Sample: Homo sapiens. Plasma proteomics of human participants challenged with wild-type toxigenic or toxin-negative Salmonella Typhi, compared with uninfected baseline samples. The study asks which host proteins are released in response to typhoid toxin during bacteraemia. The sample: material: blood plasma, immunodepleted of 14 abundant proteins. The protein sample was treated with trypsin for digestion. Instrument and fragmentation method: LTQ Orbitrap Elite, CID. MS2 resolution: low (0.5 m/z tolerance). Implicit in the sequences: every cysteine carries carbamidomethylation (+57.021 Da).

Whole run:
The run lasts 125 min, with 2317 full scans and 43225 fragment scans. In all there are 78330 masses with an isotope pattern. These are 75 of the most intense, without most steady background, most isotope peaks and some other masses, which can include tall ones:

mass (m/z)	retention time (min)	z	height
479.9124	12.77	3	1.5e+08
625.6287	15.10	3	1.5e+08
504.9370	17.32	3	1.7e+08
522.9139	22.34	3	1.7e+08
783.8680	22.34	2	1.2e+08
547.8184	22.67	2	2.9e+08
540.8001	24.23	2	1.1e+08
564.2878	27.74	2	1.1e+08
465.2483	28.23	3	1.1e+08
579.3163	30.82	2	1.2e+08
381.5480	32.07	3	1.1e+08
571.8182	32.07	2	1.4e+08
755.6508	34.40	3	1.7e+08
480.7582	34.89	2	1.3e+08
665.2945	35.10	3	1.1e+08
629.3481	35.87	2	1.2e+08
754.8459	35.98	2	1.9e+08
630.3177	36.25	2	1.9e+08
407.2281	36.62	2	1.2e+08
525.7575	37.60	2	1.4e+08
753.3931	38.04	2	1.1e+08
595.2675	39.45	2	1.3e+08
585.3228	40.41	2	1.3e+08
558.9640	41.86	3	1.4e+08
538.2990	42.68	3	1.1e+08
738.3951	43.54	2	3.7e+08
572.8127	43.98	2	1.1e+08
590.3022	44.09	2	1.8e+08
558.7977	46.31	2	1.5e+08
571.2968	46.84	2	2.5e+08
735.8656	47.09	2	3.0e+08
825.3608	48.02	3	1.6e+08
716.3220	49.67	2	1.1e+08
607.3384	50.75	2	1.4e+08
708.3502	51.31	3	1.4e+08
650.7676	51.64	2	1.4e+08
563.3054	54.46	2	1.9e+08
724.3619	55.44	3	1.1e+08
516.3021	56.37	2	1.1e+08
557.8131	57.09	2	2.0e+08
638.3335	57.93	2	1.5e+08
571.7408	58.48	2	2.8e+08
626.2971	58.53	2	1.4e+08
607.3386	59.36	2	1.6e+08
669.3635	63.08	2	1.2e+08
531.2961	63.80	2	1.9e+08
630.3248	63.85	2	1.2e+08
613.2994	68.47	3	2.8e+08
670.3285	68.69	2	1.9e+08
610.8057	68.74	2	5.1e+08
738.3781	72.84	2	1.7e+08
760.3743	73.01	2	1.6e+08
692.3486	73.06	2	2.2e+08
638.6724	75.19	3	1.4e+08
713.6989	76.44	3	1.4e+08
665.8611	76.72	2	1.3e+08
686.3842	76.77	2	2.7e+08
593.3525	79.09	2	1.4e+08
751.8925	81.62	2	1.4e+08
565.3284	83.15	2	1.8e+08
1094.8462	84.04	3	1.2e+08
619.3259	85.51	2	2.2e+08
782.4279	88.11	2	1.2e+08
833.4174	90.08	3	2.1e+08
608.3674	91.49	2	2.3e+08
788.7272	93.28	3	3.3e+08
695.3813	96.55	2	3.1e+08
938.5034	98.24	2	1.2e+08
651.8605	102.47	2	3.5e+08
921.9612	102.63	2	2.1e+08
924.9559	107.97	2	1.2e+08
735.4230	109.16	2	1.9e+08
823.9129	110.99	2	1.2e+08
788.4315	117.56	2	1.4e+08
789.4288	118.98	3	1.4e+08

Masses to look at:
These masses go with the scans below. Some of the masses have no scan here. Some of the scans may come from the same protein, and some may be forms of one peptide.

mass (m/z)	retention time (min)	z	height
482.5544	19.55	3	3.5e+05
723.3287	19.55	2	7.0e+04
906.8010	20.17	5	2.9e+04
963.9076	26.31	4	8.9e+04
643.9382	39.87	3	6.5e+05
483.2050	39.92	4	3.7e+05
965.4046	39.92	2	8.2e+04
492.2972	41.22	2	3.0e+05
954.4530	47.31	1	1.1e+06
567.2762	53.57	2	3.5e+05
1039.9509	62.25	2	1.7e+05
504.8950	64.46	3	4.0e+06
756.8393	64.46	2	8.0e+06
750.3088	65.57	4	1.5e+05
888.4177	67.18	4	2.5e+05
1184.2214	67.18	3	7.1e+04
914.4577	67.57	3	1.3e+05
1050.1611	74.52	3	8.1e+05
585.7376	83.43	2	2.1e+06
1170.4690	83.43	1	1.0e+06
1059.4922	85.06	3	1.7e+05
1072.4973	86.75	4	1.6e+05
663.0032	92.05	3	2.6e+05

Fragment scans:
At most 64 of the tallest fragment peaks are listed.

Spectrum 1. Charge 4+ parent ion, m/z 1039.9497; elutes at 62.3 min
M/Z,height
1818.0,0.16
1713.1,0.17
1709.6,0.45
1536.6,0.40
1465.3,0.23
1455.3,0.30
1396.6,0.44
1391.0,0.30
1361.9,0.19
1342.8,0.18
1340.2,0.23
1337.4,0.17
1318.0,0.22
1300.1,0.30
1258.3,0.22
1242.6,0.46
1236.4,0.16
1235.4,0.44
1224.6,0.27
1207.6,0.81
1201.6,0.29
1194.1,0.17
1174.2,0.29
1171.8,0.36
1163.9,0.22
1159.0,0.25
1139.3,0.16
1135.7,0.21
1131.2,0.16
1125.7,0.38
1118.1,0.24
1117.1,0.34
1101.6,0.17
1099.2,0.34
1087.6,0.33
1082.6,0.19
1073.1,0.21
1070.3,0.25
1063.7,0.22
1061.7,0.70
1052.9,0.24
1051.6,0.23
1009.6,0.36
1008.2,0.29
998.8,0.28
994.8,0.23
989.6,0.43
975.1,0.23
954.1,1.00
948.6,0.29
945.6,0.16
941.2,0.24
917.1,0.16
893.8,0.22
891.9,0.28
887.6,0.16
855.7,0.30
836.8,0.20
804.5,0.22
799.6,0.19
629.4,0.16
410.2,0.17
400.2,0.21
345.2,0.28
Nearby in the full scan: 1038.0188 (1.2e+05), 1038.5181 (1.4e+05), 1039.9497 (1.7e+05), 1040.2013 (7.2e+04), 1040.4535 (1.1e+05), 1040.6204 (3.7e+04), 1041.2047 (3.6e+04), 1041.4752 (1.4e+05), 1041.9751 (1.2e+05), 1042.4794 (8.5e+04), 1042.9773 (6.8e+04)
Call: QLYDHMIDDSM(ox)ICAGNLQ(deam)KPGQDTCQGDSGGPLTCEK 0.20 / QLYDHM(ox)IDDSMICAGNLQKPGQDTCQGDSGGPLTCEK picked at isotope +1 0.15 / QLYDHM(ox)IDDSMICAGNLQKPGQ(deam)DTCQGDSGGPLTCEK 0.15 / QLYDHM(ox)IDDSMICAGNLQ(deam)KPGQDTCQGDSGGPLTCEK 0.10 / something unlisted 0.40
Source protein: Factor VII-activating protease (HABP2, Q14520), if the peptide is right
Identified fragments, assuming the first:
- 804.5: y7
- 855.7: b14 2+
- 893.8: y25 3+
- 941.2: b16 2+
- 948.6: y9
- 954.1: y18 2+
- 1009.6: y28 3+
- 1052.9: b18-H2O 2+
- 1061.7: b18 2+
- 1063.7: y10
- 1082.6: y20 2+
- 1117.1: b19-H2O 2+
- 1125.7: b19 2+
- 1139.3: y21 2+
- 1194.1: b21-H2O 2+
- 1207.6: b33 3+
- 1224.6: y23 2+
- 1258.3: b22-H2O 2+
- 1340.2: y25 2+
- 1396.6: y26 2+
- 1455.3: b25 2+
- 1709.6: b14

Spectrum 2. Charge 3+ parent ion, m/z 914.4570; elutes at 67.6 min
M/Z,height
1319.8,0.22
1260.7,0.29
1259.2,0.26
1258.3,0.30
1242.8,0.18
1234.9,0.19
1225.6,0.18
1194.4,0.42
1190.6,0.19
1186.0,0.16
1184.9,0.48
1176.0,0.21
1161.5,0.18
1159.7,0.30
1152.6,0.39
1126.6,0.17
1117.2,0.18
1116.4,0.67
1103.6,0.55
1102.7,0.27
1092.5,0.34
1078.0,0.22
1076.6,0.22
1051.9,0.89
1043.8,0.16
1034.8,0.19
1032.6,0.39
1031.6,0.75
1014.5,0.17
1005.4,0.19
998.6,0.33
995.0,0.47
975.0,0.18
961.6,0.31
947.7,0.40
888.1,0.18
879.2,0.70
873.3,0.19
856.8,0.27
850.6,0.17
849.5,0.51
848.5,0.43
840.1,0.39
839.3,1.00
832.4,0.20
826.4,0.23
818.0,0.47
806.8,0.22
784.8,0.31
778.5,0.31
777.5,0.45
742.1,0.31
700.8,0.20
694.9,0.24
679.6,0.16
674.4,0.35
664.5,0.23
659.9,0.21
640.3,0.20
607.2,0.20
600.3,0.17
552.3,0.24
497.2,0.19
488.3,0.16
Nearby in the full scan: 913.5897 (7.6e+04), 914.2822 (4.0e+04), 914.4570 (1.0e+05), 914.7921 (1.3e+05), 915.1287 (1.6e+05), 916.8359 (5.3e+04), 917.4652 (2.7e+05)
Call: IIFHENYNAGTYQNDIALIEM(ox)KK 0.99
Source protein: Complement factor I (CFI, P05156)
Identified fragments:
- 640.3: b5
- 659.9: y11 2+
- 664.5: y5
- 777.5: y6
- 839.3: y21 3+
- 848.5: y7
- 947.7: b16 2+
- 961.6: y8
- 995.0: y17 2+
- 1014.5: b8-NH3
- 1031.6: b8
- 1032.6: b8 iso1
- 1051.9: y18 2+
- 1076.6: y9
- 1116.4: y19 2+
- 1159.7: b10
- 1184.9: y20 2+
- 1190.6: y10
- 1258.3: y21 2+
- 1260.7: b11

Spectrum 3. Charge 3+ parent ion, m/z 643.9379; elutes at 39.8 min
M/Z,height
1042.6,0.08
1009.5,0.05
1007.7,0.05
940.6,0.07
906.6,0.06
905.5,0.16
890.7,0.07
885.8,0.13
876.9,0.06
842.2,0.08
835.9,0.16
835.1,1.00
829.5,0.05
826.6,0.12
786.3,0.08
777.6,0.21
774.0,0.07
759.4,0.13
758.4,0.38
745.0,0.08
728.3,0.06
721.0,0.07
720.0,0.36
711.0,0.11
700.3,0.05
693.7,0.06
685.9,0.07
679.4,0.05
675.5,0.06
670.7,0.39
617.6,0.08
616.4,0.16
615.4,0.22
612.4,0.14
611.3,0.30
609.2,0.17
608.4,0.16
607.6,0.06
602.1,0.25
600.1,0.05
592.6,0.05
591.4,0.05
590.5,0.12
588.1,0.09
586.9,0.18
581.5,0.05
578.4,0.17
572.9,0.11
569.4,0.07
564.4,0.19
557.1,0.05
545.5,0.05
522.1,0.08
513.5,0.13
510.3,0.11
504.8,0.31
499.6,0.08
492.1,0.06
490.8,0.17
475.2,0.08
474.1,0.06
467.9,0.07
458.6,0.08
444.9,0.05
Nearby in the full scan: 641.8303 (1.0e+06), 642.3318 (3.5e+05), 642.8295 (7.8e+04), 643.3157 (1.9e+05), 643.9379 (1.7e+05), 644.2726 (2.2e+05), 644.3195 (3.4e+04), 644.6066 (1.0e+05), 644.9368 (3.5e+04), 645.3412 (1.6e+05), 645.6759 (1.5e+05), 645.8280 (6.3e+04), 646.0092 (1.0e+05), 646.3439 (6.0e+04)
Call: CTDDVHCHFFTYATR 0.99
Source protein: Coagulation factor XI (F11, P03951)
Identified fragments:
- 492.1: b4
- 510.3: y4
- 522.1: y8 2+
- 586.9: b9 2+
- 602.1: y9 2+
- 611.3: y5
- 612.4: y5 iso1
- 670.7: y10 2+
- 711.0: b11 2+ or y11-H2O 2+
- 720.0: y11 2+
- 728.3: b6
- 758.4: y6
- 759.4: y6 iso1
- 777.6: y12 2+
- 835.1: y13 2+
- 885.8: y14 2+
- 905.5: y7
- 906.6: y7 iso1
- 1042.6: y8

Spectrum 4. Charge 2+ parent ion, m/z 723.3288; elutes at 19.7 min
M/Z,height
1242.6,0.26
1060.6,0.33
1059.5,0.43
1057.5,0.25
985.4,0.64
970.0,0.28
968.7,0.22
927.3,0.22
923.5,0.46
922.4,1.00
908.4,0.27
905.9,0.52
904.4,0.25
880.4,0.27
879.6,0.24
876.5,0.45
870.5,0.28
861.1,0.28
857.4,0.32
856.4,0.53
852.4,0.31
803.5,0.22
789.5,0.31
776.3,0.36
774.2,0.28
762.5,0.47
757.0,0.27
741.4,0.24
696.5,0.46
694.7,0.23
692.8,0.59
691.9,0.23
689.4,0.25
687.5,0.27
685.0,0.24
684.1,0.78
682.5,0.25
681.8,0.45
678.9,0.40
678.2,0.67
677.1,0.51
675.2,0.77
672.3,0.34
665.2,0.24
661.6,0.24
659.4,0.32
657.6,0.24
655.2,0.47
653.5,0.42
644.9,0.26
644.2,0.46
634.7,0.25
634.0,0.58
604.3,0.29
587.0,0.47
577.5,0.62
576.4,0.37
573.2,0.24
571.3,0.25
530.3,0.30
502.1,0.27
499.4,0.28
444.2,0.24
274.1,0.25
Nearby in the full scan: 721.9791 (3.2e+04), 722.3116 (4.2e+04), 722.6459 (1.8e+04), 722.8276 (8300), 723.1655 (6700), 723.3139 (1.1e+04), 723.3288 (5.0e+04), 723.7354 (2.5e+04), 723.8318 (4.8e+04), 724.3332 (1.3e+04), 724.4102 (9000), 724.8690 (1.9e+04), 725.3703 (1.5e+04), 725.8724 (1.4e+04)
Call: LCLHCSVDQEGK 0.99
Source protein: Mast/stem cell growth factor receptor Kit (KIT, P10721)
Identified fragments:
- 274.1: b2
- 444.2: y4-NH3
- 530.3: y9 2+
- 576.4: y5
- 587.0: y10 2+
- 675.2: y6
- 684.1: b5
- 685.0: b5 iso1
- 762.5: y7
- 852.4: b7-H2O
- 870.5: b7
- 904.4: y8-H2O
- 922.4: y8
- 923.5: y8 iso1
- 985.4: b8
- 1059.5: y9
- 1060.6: y9 iso1
- 1242.6: b10

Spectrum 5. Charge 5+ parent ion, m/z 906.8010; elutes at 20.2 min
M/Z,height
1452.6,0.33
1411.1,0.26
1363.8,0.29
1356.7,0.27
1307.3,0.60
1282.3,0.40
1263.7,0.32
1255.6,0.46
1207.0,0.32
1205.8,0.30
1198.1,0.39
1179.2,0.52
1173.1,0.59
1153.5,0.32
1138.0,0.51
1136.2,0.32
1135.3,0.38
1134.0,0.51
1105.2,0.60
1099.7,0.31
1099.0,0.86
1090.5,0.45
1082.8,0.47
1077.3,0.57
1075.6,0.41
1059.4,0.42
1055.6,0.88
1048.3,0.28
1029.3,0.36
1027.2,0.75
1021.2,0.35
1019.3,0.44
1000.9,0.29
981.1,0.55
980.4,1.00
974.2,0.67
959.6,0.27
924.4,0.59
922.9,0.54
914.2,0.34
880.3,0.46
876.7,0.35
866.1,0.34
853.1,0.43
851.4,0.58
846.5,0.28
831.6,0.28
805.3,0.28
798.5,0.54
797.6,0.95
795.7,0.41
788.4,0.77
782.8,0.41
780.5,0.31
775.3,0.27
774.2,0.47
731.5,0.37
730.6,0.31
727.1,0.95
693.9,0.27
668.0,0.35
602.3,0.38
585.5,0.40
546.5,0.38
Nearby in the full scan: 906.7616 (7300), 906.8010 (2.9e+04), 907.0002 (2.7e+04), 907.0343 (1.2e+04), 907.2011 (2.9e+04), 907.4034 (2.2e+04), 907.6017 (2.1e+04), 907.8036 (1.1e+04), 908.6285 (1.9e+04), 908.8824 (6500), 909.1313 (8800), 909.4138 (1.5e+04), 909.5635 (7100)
Call: HSQGLRDQGNQEQDPNISNGEEEEEKEPGEVGTHNDNQER 0.90
Source protein: SPARC-like protein 1 (SPARCL1, Q14515)
Identified fragments:
- 546.5: y4
- 797.6: b14 2+
- 959.6: b17 2+
- 1153.5: b21 2+
- 1263.7: y22 2+
- 1282.3: b23 2+
- 1307.3: y23 2+
- 1363.8: y24 2+
- 1411.1: b25 2+
- 1452.6: y13

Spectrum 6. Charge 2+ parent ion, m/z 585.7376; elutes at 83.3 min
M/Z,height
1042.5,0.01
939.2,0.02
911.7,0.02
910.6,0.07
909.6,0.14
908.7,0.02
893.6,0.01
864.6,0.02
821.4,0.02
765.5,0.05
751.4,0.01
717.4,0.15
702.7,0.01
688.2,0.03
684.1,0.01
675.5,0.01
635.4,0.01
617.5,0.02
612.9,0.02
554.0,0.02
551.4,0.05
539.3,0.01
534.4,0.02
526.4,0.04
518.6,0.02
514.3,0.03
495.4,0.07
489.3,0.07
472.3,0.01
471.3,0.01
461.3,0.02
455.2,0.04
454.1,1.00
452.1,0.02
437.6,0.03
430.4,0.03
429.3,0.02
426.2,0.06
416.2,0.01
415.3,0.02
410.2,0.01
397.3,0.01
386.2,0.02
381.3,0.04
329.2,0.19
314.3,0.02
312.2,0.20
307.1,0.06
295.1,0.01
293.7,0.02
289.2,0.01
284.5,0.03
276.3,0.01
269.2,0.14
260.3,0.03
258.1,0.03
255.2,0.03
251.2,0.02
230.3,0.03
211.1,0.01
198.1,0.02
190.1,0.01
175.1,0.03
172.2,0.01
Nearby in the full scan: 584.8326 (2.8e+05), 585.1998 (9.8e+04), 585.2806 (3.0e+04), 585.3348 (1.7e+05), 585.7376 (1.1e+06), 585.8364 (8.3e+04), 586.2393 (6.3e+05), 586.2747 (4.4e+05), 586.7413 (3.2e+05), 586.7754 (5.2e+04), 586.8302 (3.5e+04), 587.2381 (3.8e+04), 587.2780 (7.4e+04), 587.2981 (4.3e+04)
Call: (fo)-DYFMPCPGR 0.90
Source protein: Hemopexin (HPX, P02790)
Identified fragments:
- 175.1: y1
- 307.1: b2
- 312.2: y3-NH3
- 329.2: y3
- 426.2: a3
- 454.1: b3
- 455.2: b3 iso1
- 489.3: y4
- 514.3: y8 2+
- 717.4: y6

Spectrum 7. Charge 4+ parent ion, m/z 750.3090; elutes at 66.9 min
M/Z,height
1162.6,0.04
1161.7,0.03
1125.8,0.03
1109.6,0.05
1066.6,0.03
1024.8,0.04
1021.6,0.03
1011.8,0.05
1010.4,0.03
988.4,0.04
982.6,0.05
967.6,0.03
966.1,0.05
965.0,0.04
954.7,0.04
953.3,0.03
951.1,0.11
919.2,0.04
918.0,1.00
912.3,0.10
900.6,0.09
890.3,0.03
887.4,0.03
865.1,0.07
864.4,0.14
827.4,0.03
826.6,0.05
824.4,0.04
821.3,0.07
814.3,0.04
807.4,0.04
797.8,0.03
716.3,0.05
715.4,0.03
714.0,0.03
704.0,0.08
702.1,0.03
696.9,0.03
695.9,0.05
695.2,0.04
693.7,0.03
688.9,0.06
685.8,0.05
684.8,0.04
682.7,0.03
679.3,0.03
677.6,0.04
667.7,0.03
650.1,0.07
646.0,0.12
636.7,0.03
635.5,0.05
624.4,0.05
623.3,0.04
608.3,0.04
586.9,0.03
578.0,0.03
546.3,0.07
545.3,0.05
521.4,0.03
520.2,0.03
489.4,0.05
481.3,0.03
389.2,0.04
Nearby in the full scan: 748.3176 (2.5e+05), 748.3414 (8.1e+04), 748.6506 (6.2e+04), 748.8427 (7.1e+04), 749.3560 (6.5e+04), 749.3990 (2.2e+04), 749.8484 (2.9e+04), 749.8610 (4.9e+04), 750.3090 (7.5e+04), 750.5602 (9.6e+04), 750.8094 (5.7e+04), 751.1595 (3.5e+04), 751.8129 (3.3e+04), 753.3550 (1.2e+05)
Call: FVCNSGYKIEGDEEMHCSDDGFWSK picked at isotope +1 0.90
Source protein: Complement factor H (CFH, P08603)
Identified fragments:
- 389.2: b3-H2O
- 608.3: b5
- 624.4: y5
- 864.4: y22 3+
- 900.6: y15 2+
- 918.0: y23 3+
- 951.1: b24 3+ or y24 3+

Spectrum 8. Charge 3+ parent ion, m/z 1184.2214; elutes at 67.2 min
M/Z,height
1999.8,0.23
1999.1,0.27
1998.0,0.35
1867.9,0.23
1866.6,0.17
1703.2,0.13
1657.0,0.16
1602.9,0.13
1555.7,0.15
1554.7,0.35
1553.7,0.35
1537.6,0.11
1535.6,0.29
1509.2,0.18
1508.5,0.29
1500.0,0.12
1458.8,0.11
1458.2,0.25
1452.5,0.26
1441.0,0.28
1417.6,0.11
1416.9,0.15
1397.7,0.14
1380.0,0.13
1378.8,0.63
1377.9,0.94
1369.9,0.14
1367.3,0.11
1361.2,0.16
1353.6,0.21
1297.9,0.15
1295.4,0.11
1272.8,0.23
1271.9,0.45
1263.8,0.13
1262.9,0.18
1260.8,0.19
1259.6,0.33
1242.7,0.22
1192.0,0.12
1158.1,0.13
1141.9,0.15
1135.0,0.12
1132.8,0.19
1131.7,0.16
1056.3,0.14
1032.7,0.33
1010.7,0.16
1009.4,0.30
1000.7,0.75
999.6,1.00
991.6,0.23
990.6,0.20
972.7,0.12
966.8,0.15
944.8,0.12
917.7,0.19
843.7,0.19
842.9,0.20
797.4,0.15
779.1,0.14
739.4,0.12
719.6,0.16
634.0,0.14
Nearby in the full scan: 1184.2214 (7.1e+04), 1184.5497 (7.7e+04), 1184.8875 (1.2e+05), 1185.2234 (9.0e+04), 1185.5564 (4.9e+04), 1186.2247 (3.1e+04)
Call: KIYMTCPDCPSSIPTDSSNHQVLEAATESLAK 0.90
Source protein: Fetuin-B (FETUB, Q9UGM5)
Identified fragments:
- 634.0: b10 2+
- 719.6: y7
- 797.4: b6
- 842.9: y16 2+
- 999.6: y19 2+
- 1009.4: b8
- 1032.7: y10
- 1056.3: y20 2+
- 1131.7: y11
- 1141.9: y31 3+
- 1192.0: y23 2+
- 1242.7: y12-NH3
- 1259.6: y12
- 1260.8: y12 iso1
- 1262.9: y24-H2O 2+
- 1271.9: y24 2+
- 1353.6: b11
- 1377.9: y26 2+
- 1416.9: b25 2+
- 1452.5: b26 2+
- 1508.5: y28 2+
- 1535.6: b13-H2O
- 1553.7: b13
- 1554.7: b13 iso1
- 1998.0: y19
- 1999.1: y19 iso1

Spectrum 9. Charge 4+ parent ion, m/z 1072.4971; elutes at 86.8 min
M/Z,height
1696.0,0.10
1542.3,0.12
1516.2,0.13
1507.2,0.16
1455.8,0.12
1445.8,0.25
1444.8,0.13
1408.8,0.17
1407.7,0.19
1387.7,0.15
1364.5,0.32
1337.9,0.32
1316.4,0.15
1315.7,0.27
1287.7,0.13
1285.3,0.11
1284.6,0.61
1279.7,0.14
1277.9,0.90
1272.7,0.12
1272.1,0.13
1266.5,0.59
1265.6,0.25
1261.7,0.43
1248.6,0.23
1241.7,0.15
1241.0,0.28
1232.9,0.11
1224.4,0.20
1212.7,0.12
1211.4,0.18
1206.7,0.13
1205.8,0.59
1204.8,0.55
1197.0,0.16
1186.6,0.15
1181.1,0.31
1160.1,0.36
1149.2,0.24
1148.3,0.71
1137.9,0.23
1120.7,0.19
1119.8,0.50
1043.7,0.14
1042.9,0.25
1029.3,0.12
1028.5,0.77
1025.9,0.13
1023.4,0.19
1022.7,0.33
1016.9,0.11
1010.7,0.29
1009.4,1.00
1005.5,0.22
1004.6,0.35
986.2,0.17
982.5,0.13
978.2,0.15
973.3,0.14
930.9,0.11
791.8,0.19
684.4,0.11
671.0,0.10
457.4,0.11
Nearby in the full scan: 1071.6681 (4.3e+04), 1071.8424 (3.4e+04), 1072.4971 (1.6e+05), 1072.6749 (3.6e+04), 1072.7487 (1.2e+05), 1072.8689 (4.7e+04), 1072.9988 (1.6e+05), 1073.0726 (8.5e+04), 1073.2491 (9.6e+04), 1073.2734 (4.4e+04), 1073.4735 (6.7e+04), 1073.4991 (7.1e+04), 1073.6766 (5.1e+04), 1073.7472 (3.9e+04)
Call: VDGALCMEKSLGPNSCSAN(deam)GPGLYLIHGPNLYCYSDVEK 0.50 / VDGALCMEKSLGPNSCSANGPGLYLIHGPN(deam)LYCYSDVEK 0.15 / VDGALCMEKSLGPNSCSANGPGLYLIHGPNLYCYSDVEK picked at isotope +1 0.05 / something unlisted 0.30
Source protein: Hemopexin (HPX, P02790), if the peptide is right
Identified fragments, assuming the first:
- 791.8: y13 2+
- 986.2: y16 2+
- 1004.6: b9
- 1005.5: b9 iso1
- 1025.9: b20 2+
- 1042.9: y17 2+
- 1119.8: y19 2+
- 1148.3: y20 2+
- 1181.1: y32 3+
- 1186.6: b11-H2O
- 1204.8: b11
- 1205.8: y21 2+
- 1241.0: b24 2+ or y22 2+
- 1261.7: b12
- 1284.6: y23 2+
- 1364.5: y24 2+
- 1387.7: y11
- 1444.8: y12
- 1455.8: b14-NH3
- 1542.3: y28 2+

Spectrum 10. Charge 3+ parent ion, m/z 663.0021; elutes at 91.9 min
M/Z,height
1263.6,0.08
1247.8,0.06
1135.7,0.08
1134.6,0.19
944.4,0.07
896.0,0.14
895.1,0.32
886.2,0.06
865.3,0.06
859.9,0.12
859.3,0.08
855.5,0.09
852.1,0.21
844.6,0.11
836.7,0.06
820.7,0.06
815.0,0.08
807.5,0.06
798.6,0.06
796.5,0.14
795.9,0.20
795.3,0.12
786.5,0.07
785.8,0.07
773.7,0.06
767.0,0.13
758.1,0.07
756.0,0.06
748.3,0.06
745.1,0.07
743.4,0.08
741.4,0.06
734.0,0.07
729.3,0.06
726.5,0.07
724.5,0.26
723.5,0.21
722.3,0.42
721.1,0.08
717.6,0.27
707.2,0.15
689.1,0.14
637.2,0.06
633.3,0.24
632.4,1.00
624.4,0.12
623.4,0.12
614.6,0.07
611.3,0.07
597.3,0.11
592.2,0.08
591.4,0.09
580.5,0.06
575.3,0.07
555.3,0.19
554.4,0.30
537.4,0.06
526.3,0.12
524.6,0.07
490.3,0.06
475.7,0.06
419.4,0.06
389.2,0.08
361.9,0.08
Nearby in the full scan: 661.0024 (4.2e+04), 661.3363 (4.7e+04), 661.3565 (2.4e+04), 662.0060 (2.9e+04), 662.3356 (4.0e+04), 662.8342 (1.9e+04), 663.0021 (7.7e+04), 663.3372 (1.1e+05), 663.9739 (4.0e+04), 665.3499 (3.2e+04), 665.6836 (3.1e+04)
Call: VVAQGVGIPEDSIFT(-h2o)MADR 0.50 / VVAQGVGIPEDSIFTMAD(-h2o)R 0.30 / something unlisted 0.20
Source protein: Protein AMBP (AMBP, P02760), if the peptide is right
Identified fragments, assuming the first:
- 526.3: a6
- 537.4: b6-NH3
- 554.4: b6
- 575.3: y5
- 611.3: b7
- 623.4: y11-H2O 2+
- 632.4: y11 2+
- 689.1: y12 2+
- 707.2: b14 2+
- 717.6: y13 2+
- 722.3: y6
- 723.5: y6 iso1
- 724.5: b8
- 767.0: y14 2+
- 795.9: y15 2+
- 859.3: y16 2+
- 895.1: y17 2+
- 1134.6: b12-H2O
- 1135.7: b12-H2O iso1
- 1263.6: y11

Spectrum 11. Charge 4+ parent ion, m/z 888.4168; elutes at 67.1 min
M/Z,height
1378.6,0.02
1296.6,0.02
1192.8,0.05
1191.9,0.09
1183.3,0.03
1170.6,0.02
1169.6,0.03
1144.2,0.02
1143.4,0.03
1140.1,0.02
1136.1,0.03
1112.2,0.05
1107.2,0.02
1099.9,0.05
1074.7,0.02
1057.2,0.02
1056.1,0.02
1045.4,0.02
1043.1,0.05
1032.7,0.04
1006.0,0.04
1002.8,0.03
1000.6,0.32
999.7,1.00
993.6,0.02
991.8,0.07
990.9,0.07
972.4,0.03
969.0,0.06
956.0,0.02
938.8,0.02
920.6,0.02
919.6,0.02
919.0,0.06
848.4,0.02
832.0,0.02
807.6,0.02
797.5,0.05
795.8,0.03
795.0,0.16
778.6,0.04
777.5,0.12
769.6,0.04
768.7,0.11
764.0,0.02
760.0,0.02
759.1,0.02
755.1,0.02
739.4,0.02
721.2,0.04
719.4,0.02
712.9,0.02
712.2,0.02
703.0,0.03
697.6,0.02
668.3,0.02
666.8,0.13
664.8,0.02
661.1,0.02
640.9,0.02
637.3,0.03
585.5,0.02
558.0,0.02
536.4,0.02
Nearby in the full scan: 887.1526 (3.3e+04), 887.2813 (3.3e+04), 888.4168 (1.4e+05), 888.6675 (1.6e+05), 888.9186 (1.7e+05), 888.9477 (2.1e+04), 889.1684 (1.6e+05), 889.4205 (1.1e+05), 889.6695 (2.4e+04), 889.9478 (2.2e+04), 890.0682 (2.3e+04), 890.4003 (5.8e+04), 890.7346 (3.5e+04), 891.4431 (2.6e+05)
The same neutral mass as scan 8, in a different charge state and at about the same time. The peaks in common include that scan's b6, y10, y19 2+, y20 2+ and y23 2+.
Call: KIYMTCPDCPSSIPTDSSNHQVLEAATESLAK 0.90
Source protein: Fetuin-B (FETUB, Q9UGM5)
Identified fragments:
- 637.3: b5
- 666.8: y19 3+
- 768.7: b13-H2O 2+
- 777.5: b13 2+
- 795.0: y23 3+
- 797.5: b6
- 999.7: y19 2+
- 1032.7: y10
- 1056.1: y20 2+
- 1099.9: y21 2+
- 1143.4: y22 2+
- 1169.6: b9
- 1170.6: b9 iso1
- 1191.9: y23 2+

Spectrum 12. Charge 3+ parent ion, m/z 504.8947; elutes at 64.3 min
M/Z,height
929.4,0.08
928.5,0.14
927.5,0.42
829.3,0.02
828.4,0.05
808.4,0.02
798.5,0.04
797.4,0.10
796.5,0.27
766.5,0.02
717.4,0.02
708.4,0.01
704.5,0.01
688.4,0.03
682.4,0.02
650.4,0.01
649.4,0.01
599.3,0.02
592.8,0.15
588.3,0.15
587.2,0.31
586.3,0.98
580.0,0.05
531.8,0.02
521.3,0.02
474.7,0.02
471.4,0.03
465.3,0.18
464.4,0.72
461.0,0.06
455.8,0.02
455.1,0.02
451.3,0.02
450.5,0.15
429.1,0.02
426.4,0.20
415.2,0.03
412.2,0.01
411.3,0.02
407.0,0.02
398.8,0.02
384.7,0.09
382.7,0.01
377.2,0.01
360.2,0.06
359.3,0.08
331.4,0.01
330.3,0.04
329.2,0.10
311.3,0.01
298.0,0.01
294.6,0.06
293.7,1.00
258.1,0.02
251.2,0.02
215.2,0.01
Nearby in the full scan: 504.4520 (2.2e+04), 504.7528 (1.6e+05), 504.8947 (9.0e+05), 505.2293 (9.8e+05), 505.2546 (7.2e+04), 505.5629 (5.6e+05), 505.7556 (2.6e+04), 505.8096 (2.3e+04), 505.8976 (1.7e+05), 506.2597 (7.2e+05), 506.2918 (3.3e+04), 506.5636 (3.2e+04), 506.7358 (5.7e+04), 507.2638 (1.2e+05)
Call: DVRDYFMPCPGR 0.90
Source protein: Hemopexin (HPX, P02790)
Identified fragments:
- 293.7: y5 2+
- 329.2: y3
- 359.3: y6 2+
- 398.8: b6 2+
- 464.4: b7 2+
- 586.3: y5
- 587.2: y5 iso1
- 592.8: b9 2+
- 796.5: b6
- 797.4: b6 iso1
- 927.5: b7
- 928.5: b7 iso1

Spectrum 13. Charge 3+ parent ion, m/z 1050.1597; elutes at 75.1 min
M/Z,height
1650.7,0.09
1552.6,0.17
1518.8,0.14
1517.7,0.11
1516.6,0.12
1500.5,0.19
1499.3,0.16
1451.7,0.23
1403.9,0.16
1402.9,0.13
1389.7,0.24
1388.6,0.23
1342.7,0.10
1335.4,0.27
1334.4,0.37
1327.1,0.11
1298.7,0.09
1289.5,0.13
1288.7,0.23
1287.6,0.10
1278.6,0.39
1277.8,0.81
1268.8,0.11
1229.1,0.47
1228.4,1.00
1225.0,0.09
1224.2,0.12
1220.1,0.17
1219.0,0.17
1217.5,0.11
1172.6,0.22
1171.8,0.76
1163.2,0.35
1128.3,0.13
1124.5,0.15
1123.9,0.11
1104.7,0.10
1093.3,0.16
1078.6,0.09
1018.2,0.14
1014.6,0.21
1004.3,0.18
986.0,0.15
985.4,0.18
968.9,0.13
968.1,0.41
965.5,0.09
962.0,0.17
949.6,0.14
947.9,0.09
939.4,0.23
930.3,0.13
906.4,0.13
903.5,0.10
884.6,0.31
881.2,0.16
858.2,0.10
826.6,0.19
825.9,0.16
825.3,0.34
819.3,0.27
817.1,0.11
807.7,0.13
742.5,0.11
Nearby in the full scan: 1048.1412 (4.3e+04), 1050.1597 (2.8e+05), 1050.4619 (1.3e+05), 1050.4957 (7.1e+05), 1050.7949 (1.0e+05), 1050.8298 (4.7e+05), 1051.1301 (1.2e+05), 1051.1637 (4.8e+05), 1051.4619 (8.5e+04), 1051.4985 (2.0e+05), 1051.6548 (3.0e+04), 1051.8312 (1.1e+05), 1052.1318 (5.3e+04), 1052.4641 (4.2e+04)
Call: CSPHLVLSALTSDNHGATYAFSGTHYWR 0.99
Source protein: Hemopexin (HPX, P02790)
Identified fragments:
- 817.1: b15 2+
- 819.3: y6
- 881.2: b17 2+
- 884.6: y15 2+
- 906.4: y7
- 965.5: b9
- 968.1: y26 3+
- 985.4: y17 2+
- 1078.6: b10
- 1124.5: y9
- 1128.3: y20 2+
- 1171.8: y21 2+
- 1228.4: y22 2+
- 1277.8: y23 2+
- 1287.6: y10
- 1334.4: y24 2+
- 1388.6: y11
- 1389.7: y11 iso1
- 1402.9: y25 2+
- 1516.6: y13
- 1517.7: y13 iso1

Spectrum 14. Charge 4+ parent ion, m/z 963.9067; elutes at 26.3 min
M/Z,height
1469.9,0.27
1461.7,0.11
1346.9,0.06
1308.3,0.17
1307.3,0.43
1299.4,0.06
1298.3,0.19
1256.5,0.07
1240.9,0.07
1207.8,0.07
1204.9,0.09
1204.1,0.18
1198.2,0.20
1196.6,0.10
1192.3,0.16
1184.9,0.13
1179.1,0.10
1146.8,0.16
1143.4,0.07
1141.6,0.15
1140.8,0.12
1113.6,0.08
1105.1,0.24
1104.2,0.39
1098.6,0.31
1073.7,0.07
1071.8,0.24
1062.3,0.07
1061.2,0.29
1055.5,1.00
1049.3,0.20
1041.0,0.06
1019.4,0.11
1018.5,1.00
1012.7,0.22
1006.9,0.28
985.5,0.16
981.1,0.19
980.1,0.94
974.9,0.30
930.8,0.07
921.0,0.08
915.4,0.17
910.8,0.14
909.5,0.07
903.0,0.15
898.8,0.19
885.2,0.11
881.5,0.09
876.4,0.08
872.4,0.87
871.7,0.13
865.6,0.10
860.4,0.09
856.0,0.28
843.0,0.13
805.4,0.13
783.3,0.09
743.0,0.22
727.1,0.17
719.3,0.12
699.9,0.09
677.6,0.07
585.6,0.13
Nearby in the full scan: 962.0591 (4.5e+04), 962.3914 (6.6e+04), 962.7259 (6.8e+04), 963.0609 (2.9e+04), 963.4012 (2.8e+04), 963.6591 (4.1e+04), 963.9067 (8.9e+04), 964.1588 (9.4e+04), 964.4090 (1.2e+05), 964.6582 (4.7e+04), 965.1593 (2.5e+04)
Call: DQGNQEQDPNISNGEEEEEKEPGEVGTHNDNQER picked at isotope +1 0.25 / DQGNQEQDPNISNGEEEEEKEPGEVGTHNDN(deam)QER 0.20 / DQGNQEQDPNISNGEEEEEKEPGEVGTHN(deam)DNQER 0.15 / DQGNQEQDPNISN(deam)GEEEEEKEPGEVGTHNDNQER 0.15 / something unlisted 0.25
Source protein: SPARC-like protein 1 (SPARCL1, Q14515), if the peptide is right
Identified fragments, assuming the first:
- 585.6: y10 2+
- 699.9: y18 3+
- 727.1: y13 2+
- 783.3: b7-NH3
- 843.0: y22 3+
- 909.5: y24 3+
- 915.4: b8
- 980.1: y26 3+
- 1018.5: y27 3+
- 1049.3: y18 2+
- 1061.2: y28 3+
- 1071.8: b19 2+
- 1104.2: y29 3+
- 1113.6: y19 2+
- 1146.8: y30 3+
- 1184.9: y31 3+
- 1307.3: y23 2+
- 1461.7: b27-H2O 2+

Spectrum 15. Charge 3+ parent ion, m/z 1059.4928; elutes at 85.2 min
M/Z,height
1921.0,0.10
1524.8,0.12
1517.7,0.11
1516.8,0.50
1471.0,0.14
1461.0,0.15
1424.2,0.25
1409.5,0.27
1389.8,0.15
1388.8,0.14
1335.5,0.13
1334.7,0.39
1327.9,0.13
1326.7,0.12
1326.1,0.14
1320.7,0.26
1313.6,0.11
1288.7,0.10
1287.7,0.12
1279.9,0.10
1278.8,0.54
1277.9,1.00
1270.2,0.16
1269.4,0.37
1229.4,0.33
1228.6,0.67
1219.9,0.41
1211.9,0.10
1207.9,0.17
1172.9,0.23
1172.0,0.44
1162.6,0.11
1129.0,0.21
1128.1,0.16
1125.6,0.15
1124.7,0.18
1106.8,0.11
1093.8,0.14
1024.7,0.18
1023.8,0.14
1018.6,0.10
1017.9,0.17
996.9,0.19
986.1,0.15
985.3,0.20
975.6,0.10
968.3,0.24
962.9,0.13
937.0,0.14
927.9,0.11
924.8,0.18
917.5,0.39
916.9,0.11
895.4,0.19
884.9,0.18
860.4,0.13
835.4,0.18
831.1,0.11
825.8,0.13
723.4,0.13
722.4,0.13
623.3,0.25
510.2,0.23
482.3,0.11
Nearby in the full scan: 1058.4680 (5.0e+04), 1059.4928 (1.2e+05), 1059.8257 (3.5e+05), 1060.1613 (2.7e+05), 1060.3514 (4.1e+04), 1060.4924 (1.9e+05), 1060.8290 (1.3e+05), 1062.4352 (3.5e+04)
Call: (fo)-CSPHLVLSALTSDNHGATYAFSGTHYWR 0.40 / something unlisted 0.60
Source protein: Hemopexin (HPX, P02790), if the peptide is right
Identified fragments:
- 510.2: b4
- 623.3: b5
- 722.4: b6
- 831.1: b15 2+
- 835.4: b7
- 884.9: y15 2+
- 895.4: b17 2+
- 975.6: b9-H2O
- 985.3: y17 2+
- 996.9: y27 3+
- 1124.7: y9
- 1125.6: y9 iso1
- 1128.1: y20 2+
- 1162.6: y21-H2O 2+
- 1172.0: y21 2+
- 1228.6: y22 2+
- 1277.9: y23 2+
- 1287.7: y10
- 1288.7: y10 iso1
- 1388.8: y11
- 1389.8: y11 iso1
- 1516.8: y13
- 1517.7: y13 iso1

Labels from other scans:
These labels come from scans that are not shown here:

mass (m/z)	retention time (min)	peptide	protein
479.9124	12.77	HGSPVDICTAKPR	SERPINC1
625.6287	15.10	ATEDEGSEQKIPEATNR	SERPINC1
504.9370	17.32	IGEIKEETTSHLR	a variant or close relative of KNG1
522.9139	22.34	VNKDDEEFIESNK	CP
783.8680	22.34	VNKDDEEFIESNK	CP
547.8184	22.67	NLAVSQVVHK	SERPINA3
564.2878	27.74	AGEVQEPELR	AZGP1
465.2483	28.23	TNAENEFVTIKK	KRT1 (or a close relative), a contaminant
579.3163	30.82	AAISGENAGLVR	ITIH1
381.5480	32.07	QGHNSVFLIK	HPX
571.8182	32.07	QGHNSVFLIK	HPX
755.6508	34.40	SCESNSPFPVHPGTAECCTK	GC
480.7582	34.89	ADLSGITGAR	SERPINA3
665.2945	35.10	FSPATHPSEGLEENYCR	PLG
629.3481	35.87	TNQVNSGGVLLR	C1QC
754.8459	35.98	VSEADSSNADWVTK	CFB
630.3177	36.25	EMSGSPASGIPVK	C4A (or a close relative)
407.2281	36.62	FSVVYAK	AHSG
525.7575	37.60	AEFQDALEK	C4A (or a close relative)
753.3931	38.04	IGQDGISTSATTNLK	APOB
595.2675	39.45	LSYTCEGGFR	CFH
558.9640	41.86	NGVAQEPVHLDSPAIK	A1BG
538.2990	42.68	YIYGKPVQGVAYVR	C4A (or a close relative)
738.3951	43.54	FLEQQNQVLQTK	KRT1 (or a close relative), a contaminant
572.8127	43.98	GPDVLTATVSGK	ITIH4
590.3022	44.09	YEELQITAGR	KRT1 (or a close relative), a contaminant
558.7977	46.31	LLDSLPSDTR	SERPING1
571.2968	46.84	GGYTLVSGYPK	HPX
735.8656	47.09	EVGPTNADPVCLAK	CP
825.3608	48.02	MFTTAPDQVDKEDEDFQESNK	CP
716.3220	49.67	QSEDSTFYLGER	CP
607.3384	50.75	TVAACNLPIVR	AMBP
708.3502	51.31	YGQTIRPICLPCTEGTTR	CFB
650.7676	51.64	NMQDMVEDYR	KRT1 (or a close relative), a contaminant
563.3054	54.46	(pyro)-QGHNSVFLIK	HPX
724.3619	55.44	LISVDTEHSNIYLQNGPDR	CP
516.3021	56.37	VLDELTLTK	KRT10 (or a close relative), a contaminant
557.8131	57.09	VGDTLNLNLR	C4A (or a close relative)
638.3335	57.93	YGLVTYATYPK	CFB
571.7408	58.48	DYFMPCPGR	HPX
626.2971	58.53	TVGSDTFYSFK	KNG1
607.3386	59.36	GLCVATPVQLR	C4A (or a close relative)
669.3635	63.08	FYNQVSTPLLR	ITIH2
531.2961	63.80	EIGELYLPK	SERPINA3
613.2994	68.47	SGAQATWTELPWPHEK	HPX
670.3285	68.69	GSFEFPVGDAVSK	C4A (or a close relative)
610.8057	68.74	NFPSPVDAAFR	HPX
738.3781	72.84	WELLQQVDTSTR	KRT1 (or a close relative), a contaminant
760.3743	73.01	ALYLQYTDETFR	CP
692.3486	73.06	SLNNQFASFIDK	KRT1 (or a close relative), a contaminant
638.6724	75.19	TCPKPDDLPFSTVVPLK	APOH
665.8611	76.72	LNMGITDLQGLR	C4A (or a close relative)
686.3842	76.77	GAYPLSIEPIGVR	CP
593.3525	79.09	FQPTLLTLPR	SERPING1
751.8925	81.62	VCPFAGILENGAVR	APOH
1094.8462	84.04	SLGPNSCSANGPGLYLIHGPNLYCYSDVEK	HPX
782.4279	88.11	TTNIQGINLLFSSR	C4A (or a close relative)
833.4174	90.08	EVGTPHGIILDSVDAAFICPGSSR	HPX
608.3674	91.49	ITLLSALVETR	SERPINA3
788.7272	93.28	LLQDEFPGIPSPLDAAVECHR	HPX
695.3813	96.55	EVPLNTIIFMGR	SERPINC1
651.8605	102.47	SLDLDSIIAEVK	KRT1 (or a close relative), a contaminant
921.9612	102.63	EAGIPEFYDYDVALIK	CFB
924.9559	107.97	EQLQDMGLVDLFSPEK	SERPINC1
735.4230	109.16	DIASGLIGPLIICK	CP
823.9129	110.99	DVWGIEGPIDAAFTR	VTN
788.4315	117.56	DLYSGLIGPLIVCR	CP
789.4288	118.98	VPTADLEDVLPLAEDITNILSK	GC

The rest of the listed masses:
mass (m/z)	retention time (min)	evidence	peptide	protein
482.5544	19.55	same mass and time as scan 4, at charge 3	LCLHCSVDQEGK	KIT
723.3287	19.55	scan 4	LCLHCSVDQEGK	KIT
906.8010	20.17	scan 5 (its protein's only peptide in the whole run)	HSQGLRDQGNQEQDPNISNGEEEEEKEPGEVGTHNDNQER	SPARCL1 (rests on one peptide)
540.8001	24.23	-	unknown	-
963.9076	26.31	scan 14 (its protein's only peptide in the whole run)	DQGNQEQDPNISNGEEEEEKEPGEVGTHNDNQER picked at isotope +1 (only a guess)	SPARCL1, if the peptide is right (rests on one peptide)
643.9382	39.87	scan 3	CTDDVHCHFFTYATR	F11
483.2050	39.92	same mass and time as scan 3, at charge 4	CTDDVHCHFFTYATR	F11
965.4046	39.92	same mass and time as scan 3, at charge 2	CTDDVHCHFFTYATR	F11
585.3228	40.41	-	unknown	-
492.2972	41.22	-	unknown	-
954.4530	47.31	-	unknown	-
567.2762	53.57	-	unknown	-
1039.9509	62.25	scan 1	QLYDHMIDDSM(ox)ICAGNLQ(deam)KPGQDTCQGDSGGPLTCEK (only a guess)	HABP2, if the peptide is right
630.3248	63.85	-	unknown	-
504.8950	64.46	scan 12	DVRDYFMPCPGR	HPX
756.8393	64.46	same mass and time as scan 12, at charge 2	DVRDYFMPCPGR	HPX
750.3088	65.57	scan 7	FVCNSGYKIEGDEEMHCSDDGFWSK picked at isotope +1	CFH
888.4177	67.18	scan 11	KIYMTCPDCPSSIPTDSSNHQVLEAATESLAK	FETUB
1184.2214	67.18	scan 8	KIYMTCPDCPSSIPTDSSNHQVLEAATESLAK	FETUB
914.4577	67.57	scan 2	IIFHENYNAGTYQNDIALIEM(ox)KK	CFI
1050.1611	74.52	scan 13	CSPHLVLSALTSDNHGATYAFSGTHYWR	HPX
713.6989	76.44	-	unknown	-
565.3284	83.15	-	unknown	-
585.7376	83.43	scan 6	(fo)-DYFMPCPGR	HPX
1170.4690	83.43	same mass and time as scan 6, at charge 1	(fo)-DYFMPCPGR	HPX
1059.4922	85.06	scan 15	(fo)-CSPHLVLSALTSDNHGATYAFSGTHYWR (only a guess)	HPX, if the peptide is right
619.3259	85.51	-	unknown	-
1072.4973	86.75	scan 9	VDGALCMEKSLGPNSCSAN(deam)GPGLYLIHGPNLYCYSDVEK (uncertain)	HPX, if the peptide is right
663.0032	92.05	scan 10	VVAQGVGIPEDSIFT(-h2o)MADR (uncertain)	AMBP, if the peptide is right
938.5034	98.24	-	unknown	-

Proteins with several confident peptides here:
- Scans 6, 12 and 13: 3 peptides of Hemopexin (HPX, P02790). These scans cover residues 223-234 and 257-284 of its 462 residues. Scans 9 and 15 may belong here too.